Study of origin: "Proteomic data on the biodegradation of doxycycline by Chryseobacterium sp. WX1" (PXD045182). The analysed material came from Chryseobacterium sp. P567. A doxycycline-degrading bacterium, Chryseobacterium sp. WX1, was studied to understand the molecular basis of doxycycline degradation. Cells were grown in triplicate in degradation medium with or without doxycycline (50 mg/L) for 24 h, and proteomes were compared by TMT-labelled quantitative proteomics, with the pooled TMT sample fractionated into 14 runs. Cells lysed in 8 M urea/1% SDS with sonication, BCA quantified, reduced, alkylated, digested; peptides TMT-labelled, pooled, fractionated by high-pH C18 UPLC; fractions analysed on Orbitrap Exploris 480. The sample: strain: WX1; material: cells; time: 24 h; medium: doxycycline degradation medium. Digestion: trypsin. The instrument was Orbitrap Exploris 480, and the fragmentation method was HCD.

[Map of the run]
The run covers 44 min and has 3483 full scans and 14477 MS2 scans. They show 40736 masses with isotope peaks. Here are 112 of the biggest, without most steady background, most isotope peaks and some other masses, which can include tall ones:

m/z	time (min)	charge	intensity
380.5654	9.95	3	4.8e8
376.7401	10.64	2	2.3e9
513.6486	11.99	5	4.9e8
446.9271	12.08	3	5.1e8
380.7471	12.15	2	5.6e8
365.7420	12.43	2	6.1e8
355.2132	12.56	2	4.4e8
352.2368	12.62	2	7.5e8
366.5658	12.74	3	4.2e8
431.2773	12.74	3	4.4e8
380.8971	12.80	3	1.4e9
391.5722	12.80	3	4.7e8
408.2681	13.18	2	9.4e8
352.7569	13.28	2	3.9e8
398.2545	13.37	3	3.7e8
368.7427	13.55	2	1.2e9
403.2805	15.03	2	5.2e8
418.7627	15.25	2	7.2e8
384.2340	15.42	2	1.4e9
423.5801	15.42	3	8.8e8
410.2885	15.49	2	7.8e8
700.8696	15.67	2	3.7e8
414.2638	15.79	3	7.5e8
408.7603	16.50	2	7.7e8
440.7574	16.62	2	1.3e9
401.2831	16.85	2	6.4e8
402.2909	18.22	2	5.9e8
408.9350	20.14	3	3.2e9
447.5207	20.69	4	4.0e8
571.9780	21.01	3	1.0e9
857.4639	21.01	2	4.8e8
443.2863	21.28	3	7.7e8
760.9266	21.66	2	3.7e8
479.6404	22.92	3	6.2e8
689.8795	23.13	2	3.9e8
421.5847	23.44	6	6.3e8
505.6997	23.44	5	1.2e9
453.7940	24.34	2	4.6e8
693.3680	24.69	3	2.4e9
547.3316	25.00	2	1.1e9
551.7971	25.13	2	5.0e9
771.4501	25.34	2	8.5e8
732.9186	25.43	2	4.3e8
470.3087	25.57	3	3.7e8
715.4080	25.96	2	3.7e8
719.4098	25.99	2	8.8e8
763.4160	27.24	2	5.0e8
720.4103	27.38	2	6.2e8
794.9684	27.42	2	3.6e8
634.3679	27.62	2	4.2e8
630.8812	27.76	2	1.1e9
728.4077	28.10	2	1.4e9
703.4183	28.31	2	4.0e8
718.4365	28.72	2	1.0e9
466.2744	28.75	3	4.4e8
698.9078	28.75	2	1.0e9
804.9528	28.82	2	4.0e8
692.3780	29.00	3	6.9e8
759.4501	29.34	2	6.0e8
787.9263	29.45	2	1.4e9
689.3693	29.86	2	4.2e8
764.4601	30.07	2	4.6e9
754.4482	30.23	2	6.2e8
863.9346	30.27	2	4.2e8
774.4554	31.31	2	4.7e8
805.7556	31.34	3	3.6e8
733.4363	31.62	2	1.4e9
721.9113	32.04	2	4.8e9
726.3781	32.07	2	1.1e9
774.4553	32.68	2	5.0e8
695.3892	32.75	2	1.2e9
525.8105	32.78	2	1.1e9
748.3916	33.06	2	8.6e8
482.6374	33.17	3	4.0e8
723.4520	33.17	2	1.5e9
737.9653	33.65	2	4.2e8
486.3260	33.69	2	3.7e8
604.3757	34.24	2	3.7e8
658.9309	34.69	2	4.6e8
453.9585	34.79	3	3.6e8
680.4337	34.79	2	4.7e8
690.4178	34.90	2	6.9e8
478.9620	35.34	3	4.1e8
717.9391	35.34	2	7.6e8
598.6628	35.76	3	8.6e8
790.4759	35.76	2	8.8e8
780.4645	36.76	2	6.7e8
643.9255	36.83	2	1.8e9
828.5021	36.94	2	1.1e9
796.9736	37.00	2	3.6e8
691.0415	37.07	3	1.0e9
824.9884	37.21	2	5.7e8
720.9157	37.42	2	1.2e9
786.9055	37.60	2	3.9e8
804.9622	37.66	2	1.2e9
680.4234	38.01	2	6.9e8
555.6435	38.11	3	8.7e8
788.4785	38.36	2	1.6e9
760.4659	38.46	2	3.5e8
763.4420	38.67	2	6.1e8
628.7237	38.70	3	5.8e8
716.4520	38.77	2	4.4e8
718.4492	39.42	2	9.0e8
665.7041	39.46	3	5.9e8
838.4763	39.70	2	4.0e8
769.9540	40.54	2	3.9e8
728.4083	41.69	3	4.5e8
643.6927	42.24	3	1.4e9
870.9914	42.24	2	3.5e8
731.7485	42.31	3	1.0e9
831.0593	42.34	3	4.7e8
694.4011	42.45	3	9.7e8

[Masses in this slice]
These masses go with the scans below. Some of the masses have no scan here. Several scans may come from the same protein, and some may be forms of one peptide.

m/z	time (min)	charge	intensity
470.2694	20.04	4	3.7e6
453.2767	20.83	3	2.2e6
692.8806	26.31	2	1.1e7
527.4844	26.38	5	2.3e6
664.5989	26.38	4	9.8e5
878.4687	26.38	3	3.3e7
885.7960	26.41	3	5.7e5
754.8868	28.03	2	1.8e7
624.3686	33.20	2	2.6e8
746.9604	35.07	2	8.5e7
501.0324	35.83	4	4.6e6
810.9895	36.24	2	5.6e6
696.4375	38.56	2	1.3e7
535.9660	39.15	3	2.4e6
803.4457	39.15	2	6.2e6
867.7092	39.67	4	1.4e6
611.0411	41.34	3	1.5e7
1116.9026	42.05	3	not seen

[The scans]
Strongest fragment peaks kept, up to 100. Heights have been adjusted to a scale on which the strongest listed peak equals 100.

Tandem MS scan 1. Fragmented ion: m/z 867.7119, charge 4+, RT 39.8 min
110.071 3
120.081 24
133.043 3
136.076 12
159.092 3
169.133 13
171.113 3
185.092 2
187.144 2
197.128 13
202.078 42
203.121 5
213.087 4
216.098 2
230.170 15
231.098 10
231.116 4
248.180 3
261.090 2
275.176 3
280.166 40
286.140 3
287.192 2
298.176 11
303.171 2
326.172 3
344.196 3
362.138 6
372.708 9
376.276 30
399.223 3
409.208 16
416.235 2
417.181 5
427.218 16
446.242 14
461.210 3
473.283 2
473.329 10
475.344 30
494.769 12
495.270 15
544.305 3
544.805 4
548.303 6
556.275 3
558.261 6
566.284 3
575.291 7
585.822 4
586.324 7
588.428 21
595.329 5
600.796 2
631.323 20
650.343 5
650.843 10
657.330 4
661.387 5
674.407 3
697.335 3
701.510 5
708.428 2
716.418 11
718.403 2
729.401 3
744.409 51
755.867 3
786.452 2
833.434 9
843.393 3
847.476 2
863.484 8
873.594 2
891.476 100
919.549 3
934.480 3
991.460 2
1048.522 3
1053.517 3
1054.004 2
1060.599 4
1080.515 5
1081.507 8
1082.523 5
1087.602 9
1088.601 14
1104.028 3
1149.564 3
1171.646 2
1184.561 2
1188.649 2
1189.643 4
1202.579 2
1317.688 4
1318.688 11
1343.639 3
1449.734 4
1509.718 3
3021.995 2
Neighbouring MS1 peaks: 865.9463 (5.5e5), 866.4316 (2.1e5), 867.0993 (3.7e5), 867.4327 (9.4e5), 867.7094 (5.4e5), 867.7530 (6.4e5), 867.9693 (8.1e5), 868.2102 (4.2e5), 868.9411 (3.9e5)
Proposed peptide: (tmt)-GFNIGDTNTC(cam)VTPVMM(ox)QGTPVEATLLVK(tmt)
Estimated probability: 45%
Other possibilities: (tmt)-GFNIGDTNTC(cam)VTPVM(ox)MQGTPVEATLLVK(tmt) 40%
These differ only in where the modification sits.
Marked peaks for the leading candidate: 376.28 is y1; 475.34 is y2; 588.43 is y3; 701.51 is y4; 873.59 is y6; 287.19 is b1; 548.30 is b3; 661.39 is b4; 718.40 is b5; 833.43 is b6; 934.48 is b7; 1048.52 is b8; 1149.56 is b9; 1509.72 is b12; 120.08 is immonium F; 133.04 is immonium C(cam); 230.17 is whole tag

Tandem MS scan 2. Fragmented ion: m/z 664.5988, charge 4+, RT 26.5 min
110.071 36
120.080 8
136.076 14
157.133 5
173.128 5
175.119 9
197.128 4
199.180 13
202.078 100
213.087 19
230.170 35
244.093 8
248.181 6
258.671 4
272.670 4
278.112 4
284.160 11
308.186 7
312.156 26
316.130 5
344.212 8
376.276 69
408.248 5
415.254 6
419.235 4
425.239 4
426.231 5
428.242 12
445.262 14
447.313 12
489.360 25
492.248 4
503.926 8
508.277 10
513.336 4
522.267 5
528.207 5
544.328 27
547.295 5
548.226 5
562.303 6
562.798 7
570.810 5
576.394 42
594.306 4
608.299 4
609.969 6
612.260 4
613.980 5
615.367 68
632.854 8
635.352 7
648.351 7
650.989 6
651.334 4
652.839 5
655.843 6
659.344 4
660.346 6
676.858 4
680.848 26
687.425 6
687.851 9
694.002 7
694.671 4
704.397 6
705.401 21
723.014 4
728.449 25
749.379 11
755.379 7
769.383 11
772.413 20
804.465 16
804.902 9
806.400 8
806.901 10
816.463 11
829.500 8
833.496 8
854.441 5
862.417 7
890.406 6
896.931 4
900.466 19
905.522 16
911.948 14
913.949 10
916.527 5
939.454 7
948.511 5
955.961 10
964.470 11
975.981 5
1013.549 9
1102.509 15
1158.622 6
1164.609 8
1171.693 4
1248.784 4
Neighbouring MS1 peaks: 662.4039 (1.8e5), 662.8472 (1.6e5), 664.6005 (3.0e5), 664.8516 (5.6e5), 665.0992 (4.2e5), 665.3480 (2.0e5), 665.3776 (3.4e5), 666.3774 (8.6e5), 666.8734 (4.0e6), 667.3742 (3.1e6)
Proposed peptide: unknown

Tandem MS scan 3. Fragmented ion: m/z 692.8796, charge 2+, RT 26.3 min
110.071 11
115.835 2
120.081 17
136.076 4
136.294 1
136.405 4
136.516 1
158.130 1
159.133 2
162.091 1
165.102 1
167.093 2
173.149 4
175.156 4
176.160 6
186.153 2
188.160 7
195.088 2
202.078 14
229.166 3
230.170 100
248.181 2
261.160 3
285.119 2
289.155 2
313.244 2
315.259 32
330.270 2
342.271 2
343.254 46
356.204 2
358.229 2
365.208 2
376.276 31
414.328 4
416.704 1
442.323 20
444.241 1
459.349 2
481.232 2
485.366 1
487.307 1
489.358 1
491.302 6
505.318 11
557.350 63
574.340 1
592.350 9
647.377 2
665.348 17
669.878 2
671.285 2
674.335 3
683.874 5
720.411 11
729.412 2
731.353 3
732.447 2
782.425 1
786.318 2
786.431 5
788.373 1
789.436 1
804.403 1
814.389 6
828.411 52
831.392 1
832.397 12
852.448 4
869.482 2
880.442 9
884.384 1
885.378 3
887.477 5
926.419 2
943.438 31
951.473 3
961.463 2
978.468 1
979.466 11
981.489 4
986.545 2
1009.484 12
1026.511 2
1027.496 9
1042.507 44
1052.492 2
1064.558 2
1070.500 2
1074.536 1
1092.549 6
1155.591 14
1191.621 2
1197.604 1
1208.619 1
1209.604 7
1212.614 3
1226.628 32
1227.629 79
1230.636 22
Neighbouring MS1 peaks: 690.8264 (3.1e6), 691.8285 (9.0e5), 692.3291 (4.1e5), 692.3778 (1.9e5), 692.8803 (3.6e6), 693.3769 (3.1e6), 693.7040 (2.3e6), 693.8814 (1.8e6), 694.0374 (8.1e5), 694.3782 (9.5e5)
Proposed peptide: (tmt)-IVDYC(cam)EK(tmt)
Estimated probability: 99%
Other possibilities: -
Marked peaks: 376.28 is y1; 505.32 is y2; 665.35 is y3; 828.41 is y4; 943.44 is y5; 1042.51 is y6; 343.25 is b1; 442.32 is b2; 557.35 is b3; 720.41 is b4; 880.44 is b5; 1009.48 is b6; 487.31 is y2-18; 926.42 is y5-17; 315.26 is a1; 414.33 is a2; 852.45 is a5; 981.49 is a6; 683.87 is p-18(2+); 136.08 is immonium Y; 230.17 is whole tag
Likely co-fragmented peptide: (tmt)-QSNDGTFLVTGHTDK(tmt) [z=3] - 491.30 is y2; 592.35 is y3; 674.34 is b4; 729.41 is y4; 731.35 is b5; 786.43 is y5; 832.40 is b6; 887.48 is y6; 979.47 is b7; 986.55 is y7; 1092.55 is b8; 1191.62 is b9

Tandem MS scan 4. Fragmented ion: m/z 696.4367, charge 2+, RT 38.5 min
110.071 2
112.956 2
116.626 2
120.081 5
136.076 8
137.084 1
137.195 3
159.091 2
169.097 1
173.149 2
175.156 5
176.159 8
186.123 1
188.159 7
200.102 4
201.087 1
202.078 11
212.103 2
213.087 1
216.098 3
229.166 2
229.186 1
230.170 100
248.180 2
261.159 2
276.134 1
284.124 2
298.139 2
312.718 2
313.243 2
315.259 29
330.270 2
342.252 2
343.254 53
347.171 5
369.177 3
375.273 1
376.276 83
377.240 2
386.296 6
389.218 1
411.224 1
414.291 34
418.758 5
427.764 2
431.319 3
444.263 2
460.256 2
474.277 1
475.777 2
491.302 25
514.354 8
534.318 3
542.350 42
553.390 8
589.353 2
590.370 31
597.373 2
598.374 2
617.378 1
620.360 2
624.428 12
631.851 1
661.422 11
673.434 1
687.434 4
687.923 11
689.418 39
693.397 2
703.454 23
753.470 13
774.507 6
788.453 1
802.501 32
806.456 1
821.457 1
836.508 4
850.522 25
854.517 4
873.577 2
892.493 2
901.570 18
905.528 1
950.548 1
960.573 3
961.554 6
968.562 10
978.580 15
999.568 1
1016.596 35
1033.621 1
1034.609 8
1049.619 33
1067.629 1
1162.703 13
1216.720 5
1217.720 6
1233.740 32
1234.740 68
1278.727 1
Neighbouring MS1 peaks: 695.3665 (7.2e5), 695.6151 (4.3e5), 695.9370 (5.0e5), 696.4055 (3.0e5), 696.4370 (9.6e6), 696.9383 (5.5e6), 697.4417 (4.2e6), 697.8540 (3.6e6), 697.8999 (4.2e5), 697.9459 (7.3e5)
Proposed peptide: (tmt)-LAQFIVDK(tmt)
Estimated probability: 99%
Other possibilities: -
Marked peaks: 376.28 is y1; 491.30 is y2; 590.37 is y3; 703.45 is y4; 850.52 is y5; 978.58 is y6; 1049.62 is y7; 343.25 is b1; 414.29 is b2; 542.35 is b3; 689.42 is b4; 802.50 is b5; 901.57 is b6; 1016.60 is b7; 474.28 is y2-17; 960.57 is y6-18; 961.55 is y6-17; 999.57 is b7-17; 315.26 is a1; 386.30 is a2; 514.35 is a3; 661.42 is a4; 774.51 is a5; 873.58 is a6; 687.43 is p-18(2+); 687.92 is p-17(2+); 200.10 is int. AQ; 261.16 is int. FI; 276.13 is int. QF; 347.17 is int. AQF; 389.22 is int. QFI; 460.26 is int. AQFI; 120.08 is immonium F; 230.17 is whole tag

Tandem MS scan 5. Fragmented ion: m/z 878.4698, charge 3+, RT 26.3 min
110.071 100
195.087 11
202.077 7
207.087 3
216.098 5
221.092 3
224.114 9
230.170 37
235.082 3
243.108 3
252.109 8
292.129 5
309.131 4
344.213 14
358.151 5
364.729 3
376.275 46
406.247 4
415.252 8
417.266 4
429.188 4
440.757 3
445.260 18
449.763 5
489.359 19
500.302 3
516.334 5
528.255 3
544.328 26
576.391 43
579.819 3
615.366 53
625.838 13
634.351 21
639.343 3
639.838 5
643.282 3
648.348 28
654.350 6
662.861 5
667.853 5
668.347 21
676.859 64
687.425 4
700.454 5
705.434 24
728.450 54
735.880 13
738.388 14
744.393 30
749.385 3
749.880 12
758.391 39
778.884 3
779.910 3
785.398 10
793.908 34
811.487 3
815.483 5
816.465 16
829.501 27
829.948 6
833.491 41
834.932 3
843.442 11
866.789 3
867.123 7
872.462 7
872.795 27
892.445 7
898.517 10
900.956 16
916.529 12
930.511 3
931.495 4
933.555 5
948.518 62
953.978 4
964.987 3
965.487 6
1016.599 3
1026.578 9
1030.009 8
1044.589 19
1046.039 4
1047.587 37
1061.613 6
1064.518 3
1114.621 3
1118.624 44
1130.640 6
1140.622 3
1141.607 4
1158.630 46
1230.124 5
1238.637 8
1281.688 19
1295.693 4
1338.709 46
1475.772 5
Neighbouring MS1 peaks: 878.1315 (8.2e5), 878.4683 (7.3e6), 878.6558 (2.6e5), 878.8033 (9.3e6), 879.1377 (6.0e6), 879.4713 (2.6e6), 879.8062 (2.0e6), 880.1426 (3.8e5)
Proposed peptide: (tmt)-NTVAITSQNHGYAVDQESLK(tmt)
Estimated probability: 99%
Other possibilities: -
Marked peaks: 376.28 is y1; 489.36 is y2; 576.39 is y3; 705.43 is y4; 833.49 is y5; 948.52 is y6; 1047.59 is y7; 1118.62 is y8; 1281.69 is y9; 1338.71 is y10; 1475.77 is y11; 738.39 is y11(2+); 344.21 is b1; 445.26 is b2; 544.33 is b3; 615.37 is b4; 728.45 is b5; 829.50 is b6; 916.53 is b7; 1044.59 is b8; 1158.63 is b9; 1295.69 is b10; 648.35 is b10(2+); 676.86 is b11(2+); 758.39 is b12(2+); 793.91 is b13(2+); 843.44 is b14(2+); 900.96 is b15(2+); 964.99 is b16(2+); 687.43 is y4-18; 815.48 is y5-18; 816.47 is y5-17; 930.51 is y6-18; 931.50 is y6-17; 811.49 is b6-18; 898.52 is b7-18; 1026.58 is b8-18; 1140.62 is b9-18; 1141.61 is b9-17; 639.34 is b10-18(2+); 639.84 is b10-17(2+); 667.85 is b11-18(2+); 668.35 is b11-17(2+); 749.39 is b12-18(2+); 749.88 is b12-17(2+); 785.40 is b13-17(2+); 834.93 is b14-17(2+); 892.45 is b15-17(2+); 1064.52 is b18-17(2+); 417.27 is a2; 516.33 is a3; 700.45 is a5; 1016.60 is a8; 1130.64 is a9; 872.46 is p-18(3+); 872.80 is p-17(3+); 195.09 is int. HG; 216.10 is int. SQ; 221.09 is int. GY; 224.11 is int. NH-28; 243.11 is int. QN; 252.11 is int. NH; 292.13 is int. GYA; 309.13 is int. NHG; 358.15 is int. HGY; 429.19 is int. HGYA; 110.07 is immonium H; 230.17 is whole tag; 965.49 is b16(2+) iso1

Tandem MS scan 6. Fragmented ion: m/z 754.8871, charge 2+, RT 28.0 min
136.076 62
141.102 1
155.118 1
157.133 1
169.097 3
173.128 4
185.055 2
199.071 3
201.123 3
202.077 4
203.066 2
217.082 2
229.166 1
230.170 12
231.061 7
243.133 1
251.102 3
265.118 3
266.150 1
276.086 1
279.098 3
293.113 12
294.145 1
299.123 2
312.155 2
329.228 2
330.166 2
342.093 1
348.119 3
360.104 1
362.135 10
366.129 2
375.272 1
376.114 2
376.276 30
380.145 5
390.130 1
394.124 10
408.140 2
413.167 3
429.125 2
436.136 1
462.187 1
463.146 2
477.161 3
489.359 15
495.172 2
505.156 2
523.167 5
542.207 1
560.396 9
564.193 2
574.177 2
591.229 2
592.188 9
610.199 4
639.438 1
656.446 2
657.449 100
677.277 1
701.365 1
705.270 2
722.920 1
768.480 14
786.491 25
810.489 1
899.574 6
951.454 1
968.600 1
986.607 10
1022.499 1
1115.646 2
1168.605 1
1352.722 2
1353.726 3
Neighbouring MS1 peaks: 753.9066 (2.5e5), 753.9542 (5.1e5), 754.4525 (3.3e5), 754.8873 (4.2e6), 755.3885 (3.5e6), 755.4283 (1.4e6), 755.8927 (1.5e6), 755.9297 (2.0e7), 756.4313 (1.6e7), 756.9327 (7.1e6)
Proposed peptide: DDYESIEPAIK(tmt)
Estimated probability: 99%
Other possibilities: -
Marked peaks: 376.28 is y1; 489.36 is y2; 560.40 is y3; 657.45 is y4; 786.49 is y5; 899.57 is y6; 986.61 is y7; 1115.65 is y8; 231.06 is b2; 394.12 is b3; 523.17 is b4; 610.20 is b5; 639.44 is y4-18; 768.48 is y5-18; 968.60 is y7-18; 376.11 is b3-18; 505.16 is b4-18; 592.19 is b5-18; 705.27 is b6-18; 203.07 is a2; 366.13 is a3; 495.17 is a4; 141.10 is int. PA-28; 169.10 is int. PA; 173.13 is int. SI-28; 199.07 is int. ES-18; 201.12 is int. SI; 217.08 is int. ES; 243.13 is int. IE; 251.10 is int. DY-28; 265.12 is int. YE-28; 279.10 is int. DY; 293.11 is int. YE; 312.16 is int. ESI-18; 330.17 is int. ESI; 362.14 is int. YES-18; 380.15 is int. YES; 390.13 is int. DYE-18; 408.14 is int. DYE; 136.08 is immonium Y; 230.17 is whole tag

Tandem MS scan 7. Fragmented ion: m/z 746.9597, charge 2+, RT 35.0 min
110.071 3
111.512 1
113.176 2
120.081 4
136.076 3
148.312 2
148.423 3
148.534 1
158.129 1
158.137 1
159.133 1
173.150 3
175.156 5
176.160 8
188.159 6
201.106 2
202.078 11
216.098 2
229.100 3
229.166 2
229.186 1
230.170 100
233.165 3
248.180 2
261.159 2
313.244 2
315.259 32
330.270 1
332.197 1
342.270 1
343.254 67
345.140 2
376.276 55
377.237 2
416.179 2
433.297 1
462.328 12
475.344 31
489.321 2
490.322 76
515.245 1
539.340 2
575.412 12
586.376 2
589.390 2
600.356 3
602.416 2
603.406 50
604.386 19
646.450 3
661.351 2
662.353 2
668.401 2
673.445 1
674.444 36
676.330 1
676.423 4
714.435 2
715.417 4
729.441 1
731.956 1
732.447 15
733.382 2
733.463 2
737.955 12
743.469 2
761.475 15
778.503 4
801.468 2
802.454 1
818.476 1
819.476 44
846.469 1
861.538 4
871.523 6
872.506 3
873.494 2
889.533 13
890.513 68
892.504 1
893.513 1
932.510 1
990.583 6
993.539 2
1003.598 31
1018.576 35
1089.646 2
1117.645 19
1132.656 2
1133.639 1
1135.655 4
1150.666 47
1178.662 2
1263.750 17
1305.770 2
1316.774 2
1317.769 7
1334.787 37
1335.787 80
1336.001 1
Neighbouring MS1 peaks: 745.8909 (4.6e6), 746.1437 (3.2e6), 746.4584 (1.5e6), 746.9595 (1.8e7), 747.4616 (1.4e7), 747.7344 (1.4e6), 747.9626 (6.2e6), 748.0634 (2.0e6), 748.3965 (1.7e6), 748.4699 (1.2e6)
Proposed peptide: (tmt)-LFIASQEVK(tmt)
Estimated probability: 99%
Other possibilities: -
Marked peaks: 376.28 is y1; 475.34 is y2; 604.39 is y3; 732.45 is y4; 819.48 is y5; 890.51 is y6; 1003.60 is y7; 1150.67 is y8; 343.25 is b1; 490.32 is b2; 603.41 is b3; 674.44 is b4; 761.48 is b5; 889.53 is b6; 1018.58 is b7; 1117.65 is b8; 586.38 is y3-18; 714.44 is y4-18; 715.42 is y4-17; 801.47 is y5-18; 802.45 is y5-17; 873.49 is y6-17; 1132.66 is y8-18; 1133.64 is y8-17; 743.47 is b5-18; 871.52 is b6-18; 872.51 is b6-17; 315.26 is a1; 462.33 is a2; 575.41 is a3; 646.45 is a4; 861.54 is a6; 990.58 is a7; 1089.65 is a8; 737.96 is p-18(2+); 216.10 is int. SQ; 233.17 is int. FI-28; 261.16 is int. FI; 332.20 is int. FIA; 345.14 is int. SQE; 416.18 is int. ASQE; 120.08 is immonium F; 230.17 is whole tag

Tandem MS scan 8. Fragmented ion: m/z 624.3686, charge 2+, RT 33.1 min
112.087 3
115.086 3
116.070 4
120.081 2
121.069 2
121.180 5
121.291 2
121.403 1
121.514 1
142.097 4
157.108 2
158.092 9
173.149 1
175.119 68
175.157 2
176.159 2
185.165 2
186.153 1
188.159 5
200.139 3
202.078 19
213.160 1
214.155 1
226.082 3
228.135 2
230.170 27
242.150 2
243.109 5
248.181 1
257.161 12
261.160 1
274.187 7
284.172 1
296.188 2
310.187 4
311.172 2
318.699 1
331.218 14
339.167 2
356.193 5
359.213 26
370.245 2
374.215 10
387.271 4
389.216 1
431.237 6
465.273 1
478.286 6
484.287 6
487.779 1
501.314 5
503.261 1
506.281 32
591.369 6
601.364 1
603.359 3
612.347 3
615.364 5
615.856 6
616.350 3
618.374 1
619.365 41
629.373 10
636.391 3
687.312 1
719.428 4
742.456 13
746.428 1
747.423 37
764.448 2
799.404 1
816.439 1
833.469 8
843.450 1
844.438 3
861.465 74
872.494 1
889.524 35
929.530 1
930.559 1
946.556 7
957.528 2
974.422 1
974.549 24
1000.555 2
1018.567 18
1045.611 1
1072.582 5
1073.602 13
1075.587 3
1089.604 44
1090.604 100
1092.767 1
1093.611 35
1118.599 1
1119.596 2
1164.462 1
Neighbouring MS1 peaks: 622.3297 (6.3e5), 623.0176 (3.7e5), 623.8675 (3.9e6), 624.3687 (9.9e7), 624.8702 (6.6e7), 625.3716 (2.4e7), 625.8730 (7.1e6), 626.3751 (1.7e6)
Proposed peptide: (tmt)-EFIQNIVR
Estimated probability: 99%
Other possibilities: -
Marked peaks: 175.12 is y1; 274.19 is y2; 387.27 is y3; 501.31 is y4; 629.37 is y5; 742.46 is y6; 889.52 is y7; 359.21 is b1; 506.28 is b2; 619.37 is b3; 747.42 is b4; 861.47 is b5; 974.55 is b6; 157.11 is y1-18; 158.09 is y1-17; 257.16 is y2-17; 370.25 is y3-17; 484.29 is y4-17; 612.35 is y5-17; 872.49 is y7-17; 843.45 is b5-18; 844.44 is b5-17; 957.53 is b6-17; 331.22 is a1; 478.29 is a2; 591.37 is a3; 719.43 is a4; 833.47 is a5; 946.56 is a6; 615.36 is p-18(2+); 615.86 is p-17(2+); 185.17 is int. IV-28; 200.14 is int. NI-28; 213.16 is int. IV; 214.16 is int. IQ-28; 228.14 is int. NI; 242.15 is int. IQ; 243.11 is int. QN; 261.16 is int. FI; 356.19 is int. IQN; 389.22 is int. FIQ; 503.26 is int. FIQN; 112.09 is immonium R-17; 120.08 is immonium F; 230.17 is whole tag

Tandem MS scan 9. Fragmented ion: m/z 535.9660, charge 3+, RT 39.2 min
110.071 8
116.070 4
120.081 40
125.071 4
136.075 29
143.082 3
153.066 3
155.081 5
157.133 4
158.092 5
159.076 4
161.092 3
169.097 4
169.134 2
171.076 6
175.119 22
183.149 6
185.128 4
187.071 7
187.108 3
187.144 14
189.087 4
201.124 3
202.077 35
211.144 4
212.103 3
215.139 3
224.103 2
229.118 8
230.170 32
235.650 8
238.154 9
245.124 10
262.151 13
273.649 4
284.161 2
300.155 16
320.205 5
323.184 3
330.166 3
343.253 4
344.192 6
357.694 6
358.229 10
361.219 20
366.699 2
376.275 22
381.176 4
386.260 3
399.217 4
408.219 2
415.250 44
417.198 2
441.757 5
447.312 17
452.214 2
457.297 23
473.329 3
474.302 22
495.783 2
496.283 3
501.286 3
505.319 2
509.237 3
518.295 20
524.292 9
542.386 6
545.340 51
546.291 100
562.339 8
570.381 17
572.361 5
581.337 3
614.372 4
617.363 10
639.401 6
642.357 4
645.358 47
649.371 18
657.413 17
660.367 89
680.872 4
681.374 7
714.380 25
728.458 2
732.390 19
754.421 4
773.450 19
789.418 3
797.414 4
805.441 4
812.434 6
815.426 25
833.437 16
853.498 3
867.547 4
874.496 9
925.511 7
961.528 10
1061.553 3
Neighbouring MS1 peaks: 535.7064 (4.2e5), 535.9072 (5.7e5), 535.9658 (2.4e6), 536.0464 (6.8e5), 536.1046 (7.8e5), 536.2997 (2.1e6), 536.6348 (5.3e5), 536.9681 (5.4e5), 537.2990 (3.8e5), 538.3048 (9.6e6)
Proposed peptide: (tmt)-QGMVSTIDALVSR
Estimated probability: 99%
Other possibilities: -
Marked peaks: 175.12 is y1; 262.15 is y2; 361.22 is y3; 474.30 is y4; 545.34 is y5; 660.37 is y6; 773.45 is y7; 874.50 is y8; 961.53 is y9; 358.23 is b1; 415.25 is b2; 546.29 is b3; 645.36 is b4; 732.39 is b5; 833.44 is b6; 1061.55 is b8; 158.09 is y1-17; 245.12 is y2-17; 344.19 is y3-17; 642.36 is y6-18; 714.38 is b5-18; 815.43 is b6-18; 518.30 is a3; 617.36 is a4; 805.44 is a6; 157.13 is int. AL-28; 159.08 is int. DA-28; 161.09 is int. ST-28; 169.10 is int. VS-18; 171.08 is int. ST-18; 185.13 is int. AL; 187.07 is int. DA; 187.11 is int. VS; 187.14 is int. TI-28; 189.09 is int. ST; 201.12 is int. ID-28; 215.14 is int. TI; 229.12 is int. ID; 300.16 is int. IDA; 330.17 is int. TID; 417.20 is int. STID; 230.17 is whole tag

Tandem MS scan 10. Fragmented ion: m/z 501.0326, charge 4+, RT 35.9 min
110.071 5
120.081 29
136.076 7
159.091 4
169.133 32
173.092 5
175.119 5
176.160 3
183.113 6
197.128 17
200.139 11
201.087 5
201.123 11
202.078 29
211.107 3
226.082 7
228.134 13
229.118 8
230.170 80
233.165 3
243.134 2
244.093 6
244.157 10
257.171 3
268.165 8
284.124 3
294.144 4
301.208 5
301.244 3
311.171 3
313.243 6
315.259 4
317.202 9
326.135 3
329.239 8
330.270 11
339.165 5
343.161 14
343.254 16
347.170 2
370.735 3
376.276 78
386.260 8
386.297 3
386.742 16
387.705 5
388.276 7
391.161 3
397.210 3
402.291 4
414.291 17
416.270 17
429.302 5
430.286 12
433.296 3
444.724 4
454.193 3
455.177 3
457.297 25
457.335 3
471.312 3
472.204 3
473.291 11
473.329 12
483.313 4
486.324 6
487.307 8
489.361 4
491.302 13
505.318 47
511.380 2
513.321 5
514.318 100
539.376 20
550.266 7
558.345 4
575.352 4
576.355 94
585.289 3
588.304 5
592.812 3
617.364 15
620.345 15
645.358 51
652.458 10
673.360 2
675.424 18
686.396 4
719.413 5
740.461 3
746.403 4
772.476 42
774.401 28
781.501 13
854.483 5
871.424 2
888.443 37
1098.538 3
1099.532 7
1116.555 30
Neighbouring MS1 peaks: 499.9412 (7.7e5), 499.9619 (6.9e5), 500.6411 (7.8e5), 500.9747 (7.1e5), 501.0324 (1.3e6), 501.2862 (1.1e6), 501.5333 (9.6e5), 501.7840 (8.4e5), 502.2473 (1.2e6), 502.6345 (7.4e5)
Proposed peptide: (tmt)-VGAGMENIDIPVAEK(tmt)
Estimated probability: 99%
Other possibilities: -
Marked peaks: 376.28 is y1; 505.32 is y2; 576.36 is y3; 675.42 is y4; 772.48 is y5; 386.74 is y5(2+); 329.24 is b1; 386.26 is b2; 457.30 is b3; 514.32 is b4; 645.36 is b5; 774.40 is b6; 888.44 is b7; 1116.56 is b9; 487.31 is y2-18; 244.16 is y2-18(2+); 558.35 is y3-18; 871.42 is b7-17; 1098.54 is b9-18; 1099.53 is b9-17; 301.24 is a1; 429.30 is a3; 486.32 is a4; 617.36 is a5; 746.40 is a6; 169.13 is int. PV-28; 173.09 is int. AE-28; 197.13 is int. PV; 200.14 is int. NI-28; 201.09 is int. AE; 201.12 is int. ID-28; 226.08 is int. EN-18; 228.13 is int. NI; 229.12 is int. ID; 244.09 is int. EN; 268.17 is int. PVA; 343.16 is int. NID; 397.21 is int. PVAE; 472.20 is int. ENID; 230.17 is whole tag

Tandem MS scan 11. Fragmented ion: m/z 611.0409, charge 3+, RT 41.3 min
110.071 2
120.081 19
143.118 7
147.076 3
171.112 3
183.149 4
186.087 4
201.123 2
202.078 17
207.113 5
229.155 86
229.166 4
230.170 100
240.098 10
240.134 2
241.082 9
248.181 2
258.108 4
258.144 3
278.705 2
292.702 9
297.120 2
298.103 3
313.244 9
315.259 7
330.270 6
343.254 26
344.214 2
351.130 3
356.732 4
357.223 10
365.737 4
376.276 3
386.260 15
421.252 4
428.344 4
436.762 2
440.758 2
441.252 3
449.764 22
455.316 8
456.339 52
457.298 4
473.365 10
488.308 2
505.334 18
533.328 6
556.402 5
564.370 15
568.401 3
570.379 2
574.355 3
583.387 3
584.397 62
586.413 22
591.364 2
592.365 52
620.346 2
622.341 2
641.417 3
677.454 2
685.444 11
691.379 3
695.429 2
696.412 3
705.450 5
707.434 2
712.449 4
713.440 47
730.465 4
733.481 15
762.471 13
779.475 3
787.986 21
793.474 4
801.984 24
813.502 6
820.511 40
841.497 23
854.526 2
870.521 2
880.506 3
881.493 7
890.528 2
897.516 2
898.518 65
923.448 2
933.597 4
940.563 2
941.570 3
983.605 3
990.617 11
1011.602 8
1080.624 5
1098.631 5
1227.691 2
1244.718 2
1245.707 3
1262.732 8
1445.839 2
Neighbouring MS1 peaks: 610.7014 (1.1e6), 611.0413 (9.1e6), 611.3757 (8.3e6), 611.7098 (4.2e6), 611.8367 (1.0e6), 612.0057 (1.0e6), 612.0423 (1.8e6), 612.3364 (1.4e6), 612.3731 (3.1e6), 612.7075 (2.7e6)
Proposed peptide: (tmt)-LLQEQGLSFK(tmt)PI
Estimated probability: 99%
Other possibilities: -
Marked peaks: 229.16 is y2; 586.41 is y3; 733.48 is y4; 820.51 is y5; 933.60 is y6; 990.62 is y7; 343.25 is b1; 456.34 is b2; 584.40 is b3; 713.44 is b4; 841.50 is b5; 898.52 is b6; 1011.60 is b7; 1098.63 is b8; 1245.71 is b9; 801.98 is b10(2+); 568.40 is y3-18; 695.43 is b4-18; 696.41 is b4-17; 880.51 is b6-18; 881.49 is b6-17; 1080.62 is b8-18; 1227.69 is b9-18; 793.47 is b10-17(2+); 315.26 is a1; 428.34 is a2; 556.40 is a3; 685.44 is a4; 813.50 is a5; 870.52 is a6; 983.61 is a7; 143.12 is int. GL-28; 171.11 is int. GL; 186.09 is int. QG; 201.12 is int. LS; 240.10 is int. QE-18; 240.13 is int. GLS-18; 258.11 is int. QE; 258.14 is int. GLS; 455.32 is int. K(tmt)P; 505.33 is int. FK(tmt); 574.36 is int. SFK(tmt)-18; 592.37 is int. SFK(tmt); 705.45 is int. LSFK(tmt); 120.08 is immonium F; 230.17 is whole tag

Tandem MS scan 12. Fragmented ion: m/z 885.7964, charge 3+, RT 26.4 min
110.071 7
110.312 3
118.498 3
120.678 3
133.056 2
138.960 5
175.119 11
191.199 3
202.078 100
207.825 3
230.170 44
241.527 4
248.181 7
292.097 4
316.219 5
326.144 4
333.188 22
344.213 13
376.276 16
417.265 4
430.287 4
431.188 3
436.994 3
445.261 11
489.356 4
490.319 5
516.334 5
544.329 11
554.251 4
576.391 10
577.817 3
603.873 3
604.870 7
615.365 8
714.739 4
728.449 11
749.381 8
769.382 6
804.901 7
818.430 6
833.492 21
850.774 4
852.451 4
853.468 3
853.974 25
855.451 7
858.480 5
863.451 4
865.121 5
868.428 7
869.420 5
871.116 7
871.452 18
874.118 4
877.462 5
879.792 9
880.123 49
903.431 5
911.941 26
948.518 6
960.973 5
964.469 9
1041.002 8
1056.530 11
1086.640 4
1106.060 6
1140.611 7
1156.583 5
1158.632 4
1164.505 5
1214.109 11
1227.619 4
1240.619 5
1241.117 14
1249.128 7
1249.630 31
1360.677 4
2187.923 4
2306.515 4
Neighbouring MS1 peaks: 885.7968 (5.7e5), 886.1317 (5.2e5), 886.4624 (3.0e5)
Proposed peptide: unidentified

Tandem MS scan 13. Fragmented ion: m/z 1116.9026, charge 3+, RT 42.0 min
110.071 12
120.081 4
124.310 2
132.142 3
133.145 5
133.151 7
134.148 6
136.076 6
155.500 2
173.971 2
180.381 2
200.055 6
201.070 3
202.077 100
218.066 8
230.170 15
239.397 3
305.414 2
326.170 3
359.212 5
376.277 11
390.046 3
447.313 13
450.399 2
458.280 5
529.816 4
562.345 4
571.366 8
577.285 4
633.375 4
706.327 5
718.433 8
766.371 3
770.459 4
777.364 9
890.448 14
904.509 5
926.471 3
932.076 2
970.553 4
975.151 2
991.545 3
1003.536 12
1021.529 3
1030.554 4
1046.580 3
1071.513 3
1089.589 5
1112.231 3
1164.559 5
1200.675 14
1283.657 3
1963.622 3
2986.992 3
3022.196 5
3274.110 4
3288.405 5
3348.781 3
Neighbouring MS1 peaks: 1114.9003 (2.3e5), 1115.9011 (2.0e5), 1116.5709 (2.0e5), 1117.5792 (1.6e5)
Proposed peptide: (tmt)-EVIFWSANDYLGLC(cam)NHPEVIEADAK(tmt)
Estimated probability: 90%
Other possibilities: -
Marked peaks: 376.28 is y1; 447.31 is y2; 562.35 is y3; 633.38 is y4; 1200.68 is y9; 359.21 is b1; 458.28 is b2; 571.37 is b3; 718.43 is b4; 904.51 is b5; 991.55 is b6; 326.17 is int. PEV; 110.07 is immonium H; 120.08 is immonium F; 136.08 is immonium Y; 230.17 is whole tag

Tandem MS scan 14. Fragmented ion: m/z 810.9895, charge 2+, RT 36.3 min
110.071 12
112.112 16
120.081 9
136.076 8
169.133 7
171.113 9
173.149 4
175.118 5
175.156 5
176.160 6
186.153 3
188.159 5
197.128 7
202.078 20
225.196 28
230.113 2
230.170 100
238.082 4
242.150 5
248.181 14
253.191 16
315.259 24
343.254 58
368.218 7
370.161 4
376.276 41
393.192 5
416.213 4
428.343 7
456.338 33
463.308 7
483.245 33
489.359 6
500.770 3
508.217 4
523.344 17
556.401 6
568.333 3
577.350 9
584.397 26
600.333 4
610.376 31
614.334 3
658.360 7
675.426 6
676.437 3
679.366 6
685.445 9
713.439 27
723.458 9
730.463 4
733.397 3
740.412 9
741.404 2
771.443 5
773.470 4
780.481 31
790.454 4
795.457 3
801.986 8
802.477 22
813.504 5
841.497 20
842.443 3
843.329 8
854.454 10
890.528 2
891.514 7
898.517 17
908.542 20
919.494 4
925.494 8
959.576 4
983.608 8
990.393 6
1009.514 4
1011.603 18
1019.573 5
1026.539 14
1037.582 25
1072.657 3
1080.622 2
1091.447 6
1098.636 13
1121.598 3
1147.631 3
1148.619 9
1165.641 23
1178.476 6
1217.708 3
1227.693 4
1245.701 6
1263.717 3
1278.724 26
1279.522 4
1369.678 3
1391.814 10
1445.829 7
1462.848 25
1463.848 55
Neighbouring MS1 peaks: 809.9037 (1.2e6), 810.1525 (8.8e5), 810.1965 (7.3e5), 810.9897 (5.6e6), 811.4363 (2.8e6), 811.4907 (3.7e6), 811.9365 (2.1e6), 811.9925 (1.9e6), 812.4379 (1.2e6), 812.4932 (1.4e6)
Compared with scan 11, this peptide measures about 210.14 Da lighter. Recurring here: that scan's b2, b3, b4, b5, b6, b7, b8 and b9. Moved by the same mass: that scan's y3 to 376.28 (y1 here), y4 to 523.34 (y2 here), y5 to 610.38 (y3 here), y6 to 723.46 (y4 here), y7 to 780.48 (y5 here).
Proposed peptide: (tmt)-LLQEQGLSFK(tmt)
Estimated probability: 99%
Other possibilities: -
Marked peaks: 376.28 is y1; 523.34 is y2; 610.38 is y3; 723.46 is y4; 780.48 is y5; 908.54 is y6; 1037.58 is y7; 1165.64 is y8; 1278.72 is y9; 343.25 is b1; 456.34 is b2; 584.40 is b3; 713.44 is b4; 841.50 is b5; 898.52 is b6; 1011.60 is b7; 1098.64 is b8; 1245.70 is b9; 890.53 is y6-18; 891.51 is y6-17; 1019.57 is y7-18; 1147.63 is y8-18; 1148.62 is y8-17; 1080.62 is b8-18; 1227.69 is b9-18; 315.26 is a1; 428.34 is a2; 556.40 is a3; 685.45 is a4; 813.50 is a5; 983.61 is a7; 1217.71 is a9; 801.99 is p-18(2+); 802.48 is p-17(2+); 171.11 is int. GL; 242.15 is int. LQ; 120.08 is immonium F; 230.17 is whole tag

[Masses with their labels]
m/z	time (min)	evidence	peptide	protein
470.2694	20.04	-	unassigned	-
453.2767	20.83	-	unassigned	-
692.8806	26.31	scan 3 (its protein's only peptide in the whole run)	(tmt)-IVDYC(cam)EK(tmt)	3'-5' exonuclease (A0AAD1DWM7) (rests on one peptide)
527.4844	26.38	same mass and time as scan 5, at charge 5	(tmt)-NTVAITSQNHGYAVDQESLK(tmt)	carA
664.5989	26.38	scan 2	unassigned	-
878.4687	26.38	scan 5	(tmt)-NTVAITSQNHGYAVDQESLK(tmt)	carA
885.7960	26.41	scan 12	unassigned	-
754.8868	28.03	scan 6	DDYESIEPAIK(tmt)	carA
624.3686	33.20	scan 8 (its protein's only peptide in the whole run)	(tmt)-EFIQNIVR	surE (rests on one peptide)
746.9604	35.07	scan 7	(tmt)-LFIASQEVK(tmt)	Hydroxyacid dehydrogenase (A0A411DNW7)
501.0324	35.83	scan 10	(tmt)-VGAGMENIDIPVAEK(tmt)	Hydroxyacid dehydrogenase (A0A411DNW7)
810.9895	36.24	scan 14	(tmt)-LLQEQGLSFK(tmt)	Pyridoxal phosphate-dependent aminotransferase family protein (A0A411DMY8)
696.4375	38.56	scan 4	(tmt)-LAQFIVDK(tmt)	Hydroxyacid dehydrogenase (A0A411DNW7)
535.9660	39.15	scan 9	(tmt)-QGMVSTIDALVSR	Pyridoxal phosphate-dependent aminotransferase family protein (A0A411DMY8)
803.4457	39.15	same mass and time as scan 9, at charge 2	(tmt)-QGMVSTIDALVSR	Pyridoxal phosphate-dependent aminotransferase family protein (A0A411DMY8)
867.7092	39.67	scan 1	(tmt)-GFNIGDTNTC(cam)VTPVMM(ox)QGTPVEATLLVK(tmt) (site uncertain)	Pyridoxal phosphate-dependent aminotransferase family protein (A0A411DMY8)
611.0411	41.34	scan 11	(tmt)-LLQEQGLSFK(tmt)PI	Pyridoxal phosphate-dependent aminotransferase family protein (A0A411DMY8)
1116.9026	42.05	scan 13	(tmt)-EVIFWSANDYLGLC(cam)NHPEVIEADAK(tmt)	Pyridoxal phosphate-dependent aminotransferase family protein (A0A411DMY8)

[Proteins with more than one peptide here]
- Scans 1, 9, 11, 13 and 14: 5 peptides of Pyridoxal phosphate-dependent aminotransferase family protein (EU348_11290, A0A411DMY8, Chryseobacterium indologenes). These scans cover residues 45-69, 116-128, 322-349 and 413-424 of its 424 residues.
- Scans 4, 7 and 10: 3 peptides of Hydroxyacid dehydrogenase (EU348_13105, A0A411DNW7, Chryseobacterium indologenes). These scans cover residues 70-84, 115-123 and 296-303 of its 309 residues.
- Scans 5 and 6: 2 peptides of Carbamoyl phosphate synthase small chain (carA, A0A411DL19, Chryseobacterium indologenes). These scans cover residues 66-76 and 280-299 of its 360 residues.